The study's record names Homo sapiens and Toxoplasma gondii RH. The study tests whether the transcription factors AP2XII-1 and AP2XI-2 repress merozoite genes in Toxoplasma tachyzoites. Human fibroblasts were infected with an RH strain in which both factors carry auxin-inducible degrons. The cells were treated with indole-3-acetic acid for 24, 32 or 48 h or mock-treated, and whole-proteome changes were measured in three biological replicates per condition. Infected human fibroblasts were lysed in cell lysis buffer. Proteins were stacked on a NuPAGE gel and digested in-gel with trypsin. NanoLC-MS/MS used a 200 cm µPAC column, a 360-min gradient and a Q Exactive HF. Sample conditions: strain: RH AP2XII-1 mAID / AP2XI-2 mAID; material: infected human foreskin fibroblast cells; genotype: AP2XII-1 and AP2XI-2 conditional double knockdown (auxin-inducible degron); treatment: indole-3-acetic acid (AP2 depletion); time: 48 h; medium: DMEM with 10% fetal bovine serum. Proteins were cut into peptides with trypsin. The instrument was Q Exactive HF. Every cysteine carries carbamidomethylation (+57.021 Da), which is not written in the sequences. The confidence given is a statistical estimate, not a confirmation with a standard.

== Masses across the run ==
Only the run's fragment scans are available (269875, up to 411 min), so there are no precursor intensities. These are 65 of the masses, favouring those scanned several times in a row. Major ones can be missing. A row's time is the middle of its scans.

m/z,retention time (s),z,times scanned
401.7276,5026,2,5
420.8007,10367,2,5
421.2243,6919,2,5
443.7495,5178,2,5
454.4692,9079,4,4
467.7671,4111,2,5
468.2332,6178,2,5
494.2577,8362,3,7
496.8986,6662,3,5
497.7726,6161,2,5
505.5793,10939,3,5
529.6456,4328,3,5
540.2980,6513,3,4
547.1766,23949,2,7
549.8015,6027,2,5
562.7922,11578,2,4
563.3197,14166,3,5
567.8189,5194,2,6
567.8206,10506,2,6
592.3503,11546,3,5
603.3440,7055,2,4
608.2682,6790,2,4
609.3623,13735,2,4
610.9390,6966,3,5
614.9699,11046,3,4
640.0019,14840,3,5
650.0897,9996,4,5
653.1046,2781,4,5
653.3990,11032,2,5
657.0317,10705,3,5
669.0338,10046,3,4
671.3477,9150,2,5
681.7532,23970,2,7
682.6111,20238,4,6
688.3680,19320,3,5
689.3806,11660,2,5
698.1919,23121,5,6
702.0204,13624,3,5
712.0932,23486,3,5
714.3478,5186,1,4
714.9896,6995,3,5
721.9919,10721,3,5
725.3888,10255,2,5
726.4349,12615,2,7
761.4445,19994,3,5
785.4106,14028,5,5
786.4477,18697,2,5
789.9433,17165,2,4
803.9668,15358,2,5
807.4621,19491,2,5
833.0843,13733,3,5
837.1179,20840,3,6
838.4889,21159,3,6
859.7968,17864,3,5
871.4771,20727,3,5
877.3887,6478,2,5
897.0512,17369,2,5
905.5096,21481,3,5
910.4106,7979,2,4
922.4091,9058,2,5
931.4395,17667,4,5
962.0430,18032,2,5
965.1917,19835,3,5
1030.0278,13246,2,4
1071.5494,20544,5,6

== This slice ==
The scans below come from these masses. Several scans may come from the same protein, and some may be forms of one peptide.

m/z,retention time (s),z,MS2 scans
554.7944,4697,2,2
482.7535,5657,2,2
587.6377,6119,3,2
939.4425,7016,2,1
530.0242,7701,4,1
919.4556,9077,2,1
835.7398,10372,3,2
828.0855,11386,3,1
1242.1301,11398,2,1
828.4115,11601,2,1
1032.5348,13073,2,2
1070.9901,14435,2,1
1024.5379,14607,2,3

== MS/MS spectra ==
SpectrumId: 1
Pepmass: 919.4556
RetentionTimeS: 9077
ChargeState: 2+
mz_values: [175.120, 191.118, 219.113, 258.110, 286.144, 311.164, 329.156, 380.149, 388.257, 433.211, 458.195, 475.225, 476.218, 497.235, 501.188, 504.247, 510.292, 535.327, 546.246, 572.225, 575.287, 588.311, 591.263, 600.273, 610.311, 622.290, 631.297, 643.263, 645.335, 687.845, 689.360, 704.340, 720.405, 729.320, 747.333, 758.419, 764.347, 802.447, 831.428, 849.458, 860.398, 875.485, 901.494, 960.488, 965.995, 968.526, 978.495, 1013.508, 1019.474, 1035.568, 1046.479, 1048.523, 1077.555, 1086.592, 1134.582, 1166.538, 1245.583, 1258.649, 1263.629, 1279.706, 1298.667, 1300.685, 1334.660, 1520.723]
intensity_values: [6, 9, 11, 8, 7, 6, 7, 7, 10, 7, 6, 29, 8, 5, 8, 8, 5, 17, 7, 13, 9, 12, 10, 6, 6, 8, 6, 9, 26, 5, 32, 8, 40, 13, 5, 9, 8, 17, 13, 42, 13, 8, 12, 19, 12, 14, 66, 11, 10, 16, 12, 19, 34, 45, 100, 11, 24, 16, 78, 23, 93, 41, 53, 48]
Interpreted peaks:
a2+	191.118
b2+	219.113
int(DAA)	258.110
int(VDA)	286.144
y3+	388.257
b4+	433.211
b5+	504.247
y4+	535.327
b6+	575.287
y7+	720.405
y8-H2O+	831.428
y8+	849.458
y9-H2O+	960.488
y9+	978.495
y10+	1077.555
y11+	1134.582
y12+	1263.629
y13+	1334.660
y15+	1520.723
Putative peptide: AFVDAAEGVEEGGAFLQK
ID confidence: very strong
Alternatives: none found
Source protein: Krr1 family, zinc finger-containing protein (BN1205_070690, V4YKI8, Toxoplasma gondii)

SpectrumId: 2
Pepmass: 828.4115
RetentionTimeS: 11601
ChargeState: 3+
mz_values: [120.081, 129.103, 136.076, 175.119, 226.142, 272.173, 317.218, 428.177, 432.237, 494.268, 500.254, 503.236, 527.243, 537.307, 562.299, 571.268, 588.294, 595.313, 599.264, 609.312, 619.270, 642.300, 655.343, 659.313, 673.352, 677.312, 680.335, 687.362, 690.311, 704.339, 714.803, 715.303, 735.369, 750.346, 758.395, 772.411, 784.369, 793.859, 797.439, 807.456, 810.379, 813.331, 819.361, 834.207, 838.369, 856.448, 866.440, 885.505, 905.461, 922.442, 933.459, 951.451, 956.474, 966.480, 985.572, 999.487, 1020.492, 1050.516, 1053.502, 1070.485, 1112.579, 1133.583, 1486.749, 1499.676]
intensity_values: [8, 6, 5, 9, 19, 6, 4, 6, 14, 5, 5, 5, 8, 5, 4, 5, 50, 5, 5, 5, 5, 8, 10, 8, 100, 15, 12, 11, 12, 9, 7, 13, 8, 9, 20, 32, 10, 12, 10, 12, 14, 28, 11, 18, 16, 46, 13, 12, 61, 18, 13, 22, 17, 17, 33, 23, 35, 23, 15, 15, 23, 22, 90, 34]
Interpreted peaks:
Imm-F	120.081
y1-H2O+	129.103
y3+	317.218
int(PGSN[Deamidated]A)	428.177
int(PGSN[Deamidated]AV)	527.243
y7-H2O+	655.343
y7+	673.352
b13++	714.803
b14++	750.346
y8+	772.411
y9+	885.505
b9+	1070.485
b14+	1499.676
Putative peptide: AFDQDGWLHSGDVAVIVPGSN[Deamidated]AVK
ID confidence: moderate
Alternatives: none found
Source protein: Long-chain fatty acid CoA ligase, putative (BN1205_103635, V4YTZ2, Toxoplasma gondii), if the peptide is right

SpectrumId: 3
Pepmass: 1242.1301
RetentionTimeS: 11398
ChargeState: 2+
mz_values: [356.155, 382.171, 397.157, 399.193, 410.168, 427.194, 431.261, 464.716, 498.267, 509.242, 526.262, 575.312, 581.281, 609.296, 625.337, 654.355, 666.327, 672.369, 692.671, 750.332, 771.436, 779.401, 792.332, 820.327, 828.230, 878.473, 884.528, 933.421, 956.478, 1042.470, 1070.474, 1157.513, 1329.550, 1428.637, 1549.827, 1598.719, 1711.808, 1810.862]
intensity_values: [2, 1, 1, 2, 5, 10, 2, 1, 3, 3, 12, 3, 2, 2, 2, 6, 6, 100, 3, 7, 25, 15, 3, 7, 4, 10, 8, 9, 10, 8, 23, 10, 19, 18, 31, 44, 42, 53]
Interpreted peaks:
int(PGSN)	356.155
int(PGSNA)	427.194
y4+	431.261
int(PGSNAV)	526.262
y6+	575.312
y7-H2O+	654.355
y7+	672.369
b14++	750.332
y8+	771.436
a7+	792.332
b7+	820.327
y9+	884.528
b8+	933.421
a9+	1042.470
b9+	1070.474
b10+	1157.513
b12+	1329.550
b13+	1428.637
y16+	1549.827
b15+	1598.719
b16+	1711.808
b17+	1810.862
Putative peptide: AFDQDGWLHSGDVAVIVPGSNAVK selected as M+1
ID confidence: very strong
Alternatives: none found
Source protein: Long-chain fatty acid CoA ligase, putative (BN1205_103635, V4YTZ2, Toxoplasma gondii)

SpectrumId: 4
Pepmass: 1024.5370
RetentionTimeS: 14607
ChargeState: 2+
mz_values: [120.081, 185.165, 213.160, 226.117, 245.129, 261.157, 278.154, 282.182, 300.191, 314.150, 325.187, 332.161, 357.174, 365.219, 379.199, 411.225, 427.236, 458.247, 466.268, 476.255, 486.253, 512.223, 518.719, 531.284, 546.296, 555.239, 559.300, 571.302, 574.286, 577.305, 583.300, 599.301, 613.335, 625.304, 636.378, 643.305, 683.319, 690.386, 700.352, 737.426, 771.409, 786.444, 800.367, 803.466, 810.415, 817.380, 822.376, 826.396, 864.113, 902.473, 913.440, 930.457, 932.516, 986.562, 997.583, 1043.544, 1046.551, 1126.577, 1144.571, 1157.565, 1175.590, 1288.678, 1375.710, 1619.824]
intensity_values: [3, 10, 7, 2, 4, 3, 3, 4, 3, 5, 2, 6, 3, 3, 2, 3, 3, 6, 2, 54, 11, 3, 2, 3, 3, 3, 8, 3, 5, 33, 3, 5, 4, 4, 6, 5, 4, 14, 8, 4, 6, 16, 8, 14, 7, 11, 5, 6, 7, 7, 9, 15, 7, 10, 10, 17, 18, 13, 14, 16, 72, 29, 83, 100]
Interpreted peaks:
Imm-F	120.081
a2+	185.165
b2+	213.160
int(PF)	245.129
y2+	278.154
b3-H2O+	282.182
b3+	300.191
int(PFS-H2O)	314.150
int(PFS)	332.161
int(IEN)	357.174
y3+	379.199
b4-H2O+	411.225
y4-H2O+	458.247
y4+	476.255
y5-H2O+	559.300
int(PFSIE)	574.286
y5+	577.305
y6+	690.386
y7-NH3+	786.444
y7+	803.466
y14++	810.415
y8+	932.516
y9+	1046.551
y10-H2O+	1157.565
y10+	1175.590
y11+	1288.678
y12+	1375.710
y14+	1619.824
Putative peptide: LVSEPFSIENELLTPTMK
ID confidence: very strong
Alternatives: none found
Source protein: Long-chain fatty acid CoA ligase, putative (BN1205_103635, V4YTZ2, Toxoplasma gondii)

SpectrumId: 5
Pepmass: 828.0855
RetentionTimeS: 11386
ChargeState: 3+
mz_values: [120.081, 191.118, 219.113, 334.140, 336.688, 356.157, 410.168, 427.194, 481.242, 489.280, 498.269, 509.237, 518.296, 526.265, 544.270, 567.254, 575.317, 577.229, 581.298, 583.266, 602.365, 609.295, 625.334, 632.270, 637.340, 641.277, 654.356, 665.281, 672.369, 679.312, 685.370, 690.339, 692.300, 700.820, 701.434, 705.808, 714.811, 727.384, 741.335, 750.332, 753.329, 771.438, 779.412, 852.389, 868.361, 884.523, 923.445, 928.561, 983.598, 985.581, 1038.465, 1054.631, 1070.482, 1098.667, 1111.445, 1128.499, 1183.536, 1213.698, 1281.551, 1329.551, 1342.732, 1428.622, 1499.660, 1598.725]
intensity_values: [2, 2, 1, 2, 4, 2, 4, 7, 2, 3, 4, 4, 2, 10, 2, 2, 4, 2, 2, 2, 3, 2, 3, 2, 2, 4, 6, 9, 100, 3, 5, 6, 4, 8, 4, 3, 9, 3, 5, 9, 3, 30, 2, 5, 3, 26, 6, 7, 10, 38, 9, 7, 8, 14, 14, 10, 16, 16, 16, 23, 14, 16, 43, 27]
Interpreted peaks:
Imm-F	120.081
a2+	191.118
b2+	219.113
b3+	334.140
y7++	336.688
int(PGSN)	356.157
int(PGSNA)	427.194
y5+	518.296
int(PGSNAV)	526.265
y6+	575.317
b5+	577.229
y7-H2O+	654.356
b12++	665.281
y7+	672.369
b13-H2O++	705.808
b13++	714.811
b14-H2O++	741.335
b14++	750.332
y8+	771.438
y9+	884.523
y10+	983.598
y11+	1054.631
b9+	1070.482
b12+	1329.551
b13+	1428.622
b14+	1499.660
b15+	1598.725
Putative peptide: AFDQDGWLHSGDVAVIVPGSNAVK
ID confidence: very strong
Alternatives: none found
Source protein: Long-chain fatty acid CoA ligase, putative (BN1205_103635, V4YTZ2, Toxoplasma gondii)
Probably co-isolated: ALQEDLGVQVLLNSR, charge 2, m/z 827.96; its peaks: y4+ 489.280, y5+ 602.365, y6+ 701.434, y8+ 928.561, y9+ 985.581, y10+ 1098.667, y11+ 1213.698, y12+ 1342.732

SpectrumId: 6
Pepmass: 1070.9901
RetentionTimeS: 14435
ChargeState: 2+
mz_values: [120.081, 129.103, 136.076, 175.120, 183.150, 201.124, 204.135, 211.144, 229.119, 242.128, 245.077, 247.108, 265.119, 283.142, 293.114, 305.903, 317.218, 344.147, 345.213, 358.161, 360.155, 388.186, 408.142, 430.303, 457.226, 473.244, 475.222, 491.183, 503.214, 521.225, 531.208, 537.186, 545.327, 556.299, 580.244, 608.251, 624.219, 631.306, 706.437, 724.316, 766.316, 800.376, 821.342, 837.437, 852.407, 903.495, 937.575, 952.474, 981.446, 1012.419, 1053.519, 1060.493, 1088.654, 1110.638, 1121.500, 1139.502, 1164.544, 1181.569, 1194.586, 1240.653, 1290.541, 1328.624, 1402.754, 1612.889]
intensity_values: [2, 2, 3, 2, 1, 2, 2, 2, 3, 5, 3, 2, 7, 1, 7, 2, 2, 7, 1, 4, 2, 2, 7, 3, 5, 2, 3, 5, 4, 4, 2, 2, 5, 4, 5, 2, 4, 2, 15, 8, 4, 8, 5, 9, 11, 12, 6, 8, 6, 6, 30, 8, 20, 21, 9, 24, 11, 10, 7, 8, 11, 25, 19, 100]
Interpreted peaks:
Imm-F	120.081
y1-H2O+	129.103
Imm-Y	136.076
y2+	204.135
a2+	265.119
b2+	293.114
y3+	317.218
int(LDE)	358.161
b3-H2O+	388.186
int(DEY)	408.142
y4+	430.303
b4-H2O+	503.214
b4+	521.225
y5+	545.327
y7+	837.437
y8+	952.474
y9+	1053.519
y10-NH3+	1164.544
y10+	1181.569
y11+	1328.624
Putative peptide: EYLDEYFQTDYEDIIGK
ID confidence: very strong
Alternatives: none found
Source protein: Krr1 family, zinc finger-containing protein (BN1205_070690, V4YKI8, Toxoplasma gondii)

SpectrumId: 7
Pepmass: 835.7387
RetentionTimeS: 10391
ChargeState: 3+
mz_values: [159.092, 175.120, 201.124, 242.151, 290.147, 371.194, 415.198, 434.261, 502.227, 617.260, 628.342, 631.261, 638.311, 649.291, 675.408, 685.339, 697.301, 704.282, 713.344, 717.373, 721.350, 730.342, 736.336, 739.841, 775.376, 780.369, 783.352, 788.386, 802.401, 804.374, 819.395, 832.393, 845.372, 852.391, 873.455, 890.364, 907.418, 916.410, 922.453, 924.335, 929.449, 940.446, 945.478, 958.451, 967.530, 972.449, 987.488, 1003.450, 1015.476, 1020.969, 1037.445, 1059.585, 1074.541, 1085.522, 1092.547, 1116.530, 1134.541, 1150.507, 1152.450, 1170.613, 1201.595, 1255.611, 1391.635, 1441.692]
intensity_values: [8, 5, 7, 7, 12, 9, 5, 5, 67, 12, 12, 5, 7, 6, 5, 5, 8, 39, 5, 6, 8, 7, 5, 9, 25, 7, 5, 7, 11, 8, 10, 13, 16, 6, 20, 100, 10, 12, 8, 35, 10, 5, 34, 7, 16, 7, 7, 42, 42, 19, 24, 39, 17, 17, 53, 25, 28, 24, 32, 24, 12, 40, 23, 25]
Interpreted peaks:
y4+	434.261
y6+	675.408
b7+	730.342
b8+	845.372
b9-H2O+	940.446
b9+	958.451
b10+	1015.476
Putative peptide: VPAGFEEDLGVAGEDDQTLQSLSK
ID confidence: strong
Alternatives: none found
Source protein: Krr1 family, zinc finger-containing protein (BN1205_070690, V4YKI8, Toxoplasma gondii)
Probably co-isolated: EVWYFGLHYVDNK, charge 2, m/z 835.41; its peaks: b3+ 415.198, y5+ 638.311, y6+ 775.376, y8+ 945.478, y9+ 1092.547, y10+ 1255.611, y11+ 1441.692

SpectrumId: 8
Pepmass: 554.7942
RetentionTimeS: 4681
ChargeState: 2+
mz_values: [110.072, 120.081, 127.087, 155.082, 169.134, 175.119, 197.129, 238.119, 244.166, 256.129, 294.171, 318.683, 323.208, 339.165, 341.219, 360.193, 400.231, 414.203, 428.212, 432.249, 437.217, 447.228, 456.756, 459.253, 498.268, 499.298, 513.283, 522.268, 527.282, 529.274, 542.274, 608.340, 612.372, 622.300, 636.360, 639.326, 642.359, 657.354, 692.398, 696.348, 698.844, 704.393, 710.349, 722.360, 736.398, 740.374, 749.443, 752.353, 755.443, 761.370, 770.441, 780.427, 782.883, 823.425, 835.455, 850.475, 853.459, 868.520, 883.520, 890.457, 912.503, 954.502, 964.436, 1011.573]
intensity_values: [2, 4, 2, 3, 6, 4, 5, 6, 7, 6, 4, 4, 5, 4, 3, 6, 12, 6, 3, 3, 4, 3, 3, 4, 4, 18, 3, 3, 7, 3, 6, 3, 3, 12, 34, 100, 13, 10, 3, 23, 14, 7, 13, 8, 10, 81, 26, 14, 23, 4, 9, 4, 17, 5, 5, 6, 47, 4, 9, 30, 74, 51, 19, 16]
Interpreted peaks:
Imm-F	120.081
a2+	127.087
b2+	155.082
y1+	175.119
b3-H2O+	238.119
b3+	256.129
y4+	542.274
y5-NH3+	622.300
y5+	639.326
y6-H2O+	722.360
y6+	740.374
y7-H2O+	835.455
y7+	853.459
y8+	954.502
Putative peptide: GPTITPGYFR
ID confidence: very strong
Alternatives: none found
Source protein: Long-chain fatty acid CoA ligase, putative (BN1205_103635, V4YTZ2, Toxoplasma gondii)

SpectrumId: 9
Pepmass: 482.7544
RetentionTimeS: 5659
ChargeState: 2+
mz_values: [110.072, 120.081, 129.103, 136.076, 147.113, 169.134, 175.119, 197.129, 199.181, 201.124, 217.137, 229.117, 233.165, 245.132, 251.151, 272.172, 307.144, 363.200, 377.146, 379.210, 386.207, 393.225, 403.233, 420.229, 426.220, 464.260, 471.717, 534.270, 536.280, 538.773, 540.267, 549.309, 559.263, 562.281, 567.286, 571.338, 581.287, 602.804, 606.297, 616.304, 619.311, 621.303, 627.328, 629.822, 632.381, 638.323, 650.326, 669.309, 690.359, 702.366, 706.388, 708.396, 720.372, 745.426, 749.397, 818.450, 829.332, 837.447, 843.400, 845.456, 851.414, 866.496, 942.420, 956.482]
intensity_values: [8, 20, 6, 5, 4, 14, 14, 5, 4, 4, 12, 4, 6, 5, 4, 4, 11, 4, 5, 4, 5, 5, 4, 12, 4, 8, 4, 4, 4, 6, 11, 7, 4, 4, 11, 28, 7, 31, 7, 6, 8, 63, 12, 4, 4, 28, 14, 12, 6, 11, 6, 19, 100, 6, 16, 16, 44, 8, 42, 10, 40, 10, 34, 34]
Interpreted peaks:
y1+	175.119
a2+	217.137
b2+	245.132
y3-NH3+	386.207
y3+	403.233
y4+	534.270
y5+	621.303
y6-H2O+	702.366
y6+	720.372
y7+	851.414
Putative peptide: LMVSMLDR
ID confidence: very strong
Alternatives: none found
Source protein: Sorcin (SRI, P30626, Homo sapiens)
Probably co-isolated: ILQHLSEYAFAR, charge 3, m/z 483.26; its peaks: y3+ 393.225, y4+ 464.260, y5+ 627.328, y7+ 843.400, y8+ 956.482

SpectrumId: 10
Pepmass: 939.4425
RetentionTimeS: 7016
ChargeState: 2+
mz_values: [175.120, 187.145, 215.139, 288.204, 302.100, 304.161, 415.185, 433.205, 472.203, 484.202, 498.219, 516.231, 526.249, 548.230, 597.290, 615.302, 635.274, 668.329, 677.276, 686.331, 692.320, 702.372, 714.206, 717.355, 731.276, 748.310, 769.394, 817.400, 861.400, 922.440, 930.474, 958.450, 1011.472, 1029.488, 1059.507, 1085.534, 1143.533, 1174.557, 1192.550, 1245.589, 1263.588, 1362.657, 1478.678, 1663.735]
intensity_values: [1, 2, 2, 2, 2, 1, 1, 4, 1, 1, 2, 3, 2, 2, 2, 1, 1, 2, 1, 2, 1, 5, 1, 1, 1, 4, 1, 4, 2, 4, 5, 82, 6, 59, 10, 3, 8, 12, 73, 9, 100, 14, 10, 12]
Interpreted peaks:
y1+	175.120
a2+	187.145
b2+	215.139
int(ADD)	302.100
y2+	304.161
int(LADD)	415.185
y3+	433.205
b5-H2O+	498.219
b5+	516.231
int(PLAED)	526.249
y4+	548.230
b6-H2O+	597.290
b6+	615.302
b7-H2O+	668.329
y5+	677.276
b7+	686.331
y6+	748.310
y7+	861.400
y8+	958.450
y9-H2O+	1011.472
y9+	1029.488
y10+	1192.550
y11-H2O+	1245.589
y11+	1263.588
y12+	1362.657
y15+	1663.735
Putative peptide: TLADDVAYAPLAEDEER
ID confidence: very strong
Alternatives: none found
Source protein: Krr1 family, zinc finger-containing protein (BN1205_070690, V4YKI8, Toxoplasma gondii)

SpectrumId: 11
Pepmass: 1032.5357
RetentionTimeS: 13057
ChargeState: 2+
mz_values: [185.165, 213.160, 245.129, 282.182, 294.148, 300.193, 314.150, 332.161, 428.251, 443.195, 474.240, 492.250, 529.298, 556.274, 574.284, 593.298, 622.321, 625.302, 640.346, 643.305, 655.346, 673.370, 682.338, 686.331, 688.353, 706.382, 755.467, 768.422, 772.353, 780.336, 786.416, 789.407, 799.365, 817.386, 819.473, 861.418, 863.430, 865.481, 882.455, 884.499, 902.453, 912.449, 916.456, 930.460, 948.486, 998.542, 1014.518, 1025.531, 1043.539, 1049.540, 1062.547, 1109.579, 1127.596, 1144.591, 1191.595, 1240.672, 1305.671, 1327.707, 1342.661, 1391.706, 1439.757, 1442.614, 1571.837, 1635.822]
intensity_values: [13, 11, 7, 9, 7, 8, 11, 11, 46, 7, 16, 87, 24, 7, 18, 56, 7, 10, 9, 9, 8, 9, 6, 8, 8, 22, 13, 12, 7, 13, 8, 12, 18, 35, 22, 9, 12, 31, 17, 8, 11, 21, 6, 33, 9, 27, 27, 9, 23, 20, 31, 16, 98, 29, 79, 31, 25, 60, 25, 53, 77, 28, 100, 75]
Compared with scan 4, this peptide measures about 16.00 Da heavier. Recurring here: that scan's b2+ and b3+. Moved by the same mass: scan 4's y2+ to 294.148, y4+ to 492.250, y5+ to 593.298, y6+ to 706.382, y7+ to 819.473.
Interpreted peaks:
a2+	185.165
b2+	213.160
b3-H2O+	282.182
y2+	294.148
b3+	300.193
int(PFS-H2O)	314.150
int(PFS)	332.161
y4-CH4SO+	428.251
y4-H2O+	474.240
y4+	492.250
y5-CH4SO+	529.298
int(PFSIE)	574.284
y5+	593.298
b6-H2O+	655.346
y6+	706.382
y7-CH4SO+	755.467
y7+	819.473
y9+	1062.547
y10-CH4SO+	1127.596
y10+	1191.595
y12-CH4SO+	1327.707
y12+	1391.706
y14-CH4SO+	1571.837
y14+	1635.822
Putative peptide: LVSEPFSIENELLTPTM[Oxidation]K
ID confidence: very strong
Alternatives: none found
Source protein: Long-chain fatty acid CoA ligase, putative (BN1205_103635, V4YTZ2, Toxoplasma gondii)

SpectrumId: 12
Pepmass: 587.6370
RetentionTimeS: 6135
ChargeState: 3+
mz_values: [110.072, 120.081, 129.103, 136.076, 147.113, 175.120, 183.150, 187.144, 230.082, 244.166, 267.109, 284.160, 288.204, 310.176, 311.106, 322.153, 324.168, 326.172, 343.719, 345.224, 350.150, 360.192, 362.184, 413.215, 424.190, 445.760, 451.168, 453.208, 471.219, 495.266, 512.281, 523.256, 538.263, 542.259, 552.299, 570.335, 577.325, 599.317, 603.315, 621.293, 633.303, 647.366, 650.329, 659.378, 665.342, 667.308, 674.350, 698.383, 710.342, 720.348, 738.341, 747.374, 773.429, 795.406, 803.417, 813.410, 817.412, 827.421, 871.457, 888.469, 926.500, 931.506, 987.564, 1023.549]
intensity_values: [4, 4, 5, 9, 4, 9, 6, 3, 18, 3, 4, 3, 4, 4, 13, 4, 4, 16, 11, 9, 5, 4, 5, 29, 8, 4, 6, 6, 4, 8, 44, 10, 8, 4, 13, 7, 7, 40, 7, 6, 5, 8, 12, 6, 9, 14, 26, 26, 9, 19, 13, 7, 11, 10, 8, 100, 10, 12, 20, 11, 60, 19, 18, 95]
Interpreted peaks:
Imm-H	110.072
y1-H2O+	129.103
Imm-Y	136.076
y1+	147.113
int(HE)	267.109
b2+	311.106
int(SVH)	324.168
int(PLD)	326.172
b3-CH4SO+	360.192
y3+	413.215
b3+	424.190
int(SVHE)	453.208
a4+	495.266
y4+	512.281
b4+	523.256
y5+	599.317
b6-CH4SO+	603.315
b6+	667.308
b7-CH4SO+	674.350
y6+	698.383
b7-H2O+	720.348
b7+	738.341
y7-H2O+	795.406
y7+	813.410
y8+	926.500
y9+	1023.549
Putative peptide: YM[Oxidation]LVGSAPLDVSVHEK
ID confidence: very strong
Alternatives: none found
Source protein: Long-chain fatty acid CoA ligase, putative (BN1205_103635, V4YTZ2, Toxoplasma gondii)

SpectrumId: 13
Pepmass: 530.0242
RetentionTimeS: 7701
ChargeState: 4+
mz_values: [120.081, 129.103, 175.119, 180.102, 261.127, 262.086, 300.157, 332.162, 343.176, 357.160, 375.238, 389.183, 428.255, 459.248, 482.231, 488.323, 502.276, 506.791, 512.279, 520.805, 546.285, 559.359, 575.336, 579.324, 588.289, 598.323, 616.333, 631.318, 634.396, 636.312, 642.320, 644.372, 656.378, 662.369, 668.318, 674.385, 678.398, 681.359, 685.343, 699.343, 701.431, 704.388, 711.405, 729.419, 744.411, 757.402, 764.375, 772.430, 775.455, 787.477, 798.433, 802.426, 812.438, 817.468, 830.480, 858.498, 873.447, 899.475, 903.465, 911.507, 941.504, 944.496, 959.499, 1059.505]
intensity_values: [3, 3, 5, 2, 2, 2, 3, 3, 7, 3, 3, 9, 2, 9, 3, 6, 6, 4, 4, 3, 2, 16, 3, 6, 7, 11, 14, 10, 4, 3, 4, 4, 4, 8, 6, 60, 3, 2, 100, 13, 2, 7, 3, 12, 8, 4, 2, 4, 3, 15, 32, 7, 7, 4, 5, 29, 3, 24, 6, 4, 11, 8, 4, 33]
Interpreted peaks:
Imm-F	120.081
y1+	175.119
int(CT)	262.086
b6-NH3++	300.157
y5++	343.176
b4+	428.255
y3+	459.248
b5-NH3+	512.279
y4+	588.289
b6-H2O+	598.323
b6+	616.333
y5-NH3+	668.318
y5+	685.343
b7-H2O+	711.405
b7+	729.419
y6+	798.433
y7+	899.475
b16++	903.465
b9-H2O+	941.504
b9+	959.499
y8+	1059.505
Putative peptide: KLADTSLETVCTLPEFHR
ID confidence: very strong
Alternatives: none found
Source protein: Long-chain fatty acid CoA ligase, putative (BN1205_103635, V4YTZ2, Toxoplasma gondii)
Probably co-isolated: EAAIDALLSR, charge 2, m/z 529.80; its peaks: y3+ 375.238, y4+ 488.323, y5+ 559.359, y6+ 674.385

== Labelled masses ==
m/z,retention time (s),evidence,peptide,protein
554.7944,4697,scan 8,GPTITPGYFR,"Long-chain fatty acid CoA ligase, putative (V4YTZ2)"
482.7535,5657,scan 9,LMVSMLDR,SRI
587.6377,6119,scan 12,YM[Oxidation]LVGSAPLDVSVHEK,"Long-chain fatty acid CoA ligase, putative (V4YTZ2)"
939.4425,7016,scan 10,TLADDVAYAPLAEDEER,"Krr1 family, zinc finger-containing protein (V4YKI8)"
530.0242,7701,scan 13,KLADTSLETVCTLPEFHR,"Long-chain fatty acid CoA ligase, putative (V4YTZ2)"
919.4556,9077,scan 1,AFVDAAEGVEEGGAFLQK,"Krr1 family, zinc finger-containing protein (V4YKI8)"
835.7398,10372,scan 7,VPAGFEEDLGVAGEDDQTLQSLSK,"Krr1 family, zinc finger-containing protein (V4YKI8)"
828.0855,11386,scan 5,AFDQDGWLHSGDVAVIVPGSNAVK,"Long-chain fatty acid CoA ligase, putative (V4YTZ2)"
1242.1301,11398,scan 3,AFDQDGWLHSGDVAVIVPGSNAVK selected as M+1,"Long-chain fatty acid CoA ligase, putative (V4YTZ2)"
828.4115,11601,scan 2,AFDQDGWLHSGDVAVIVPGSN[Deamidated]AVK (uncertain),"Long-chain fatty acid CoA ligase, putative (V4YTZ2), if the peptide is right"
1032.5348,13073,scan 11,LVSEPFSIENELLTPTM[Oxidation]K,"Long-chain fatty acid CoA ligase, putative (V4YTZ2)"
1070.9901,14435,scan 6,EYLDEYFQTDYEDIIGK,"Krr1 family, zinc finger-containing protein (V4YKI8)"
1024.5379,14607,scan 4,LVSEPFSIENELLTPTMK,"Long-chain fatty acid CoA ligase, putative (V4YTZ2)"

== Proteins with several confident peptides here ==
- Scans 1, 6, 7 and 10: 4 peptides of Krr1 family, zinc finger-containing protein (BN1205_070690, V4YKI8, Toxoplasma gondii). These scans cover residues 339-356, 573-596, 612-628 and 729-745 of its 843 residues.
- Scans 3, 4, 5, 8, 11, 12 and 13: 5 peptides of Long-chain fatty acid CoA ligase, putative (BN1205_103635, V4YTZ2, Toxoplasma gondii). These scans cover residues 477-492, 564-573, 581-604, 669-686 and 712-729 of its 758 residues. Scan 2 may belong here too.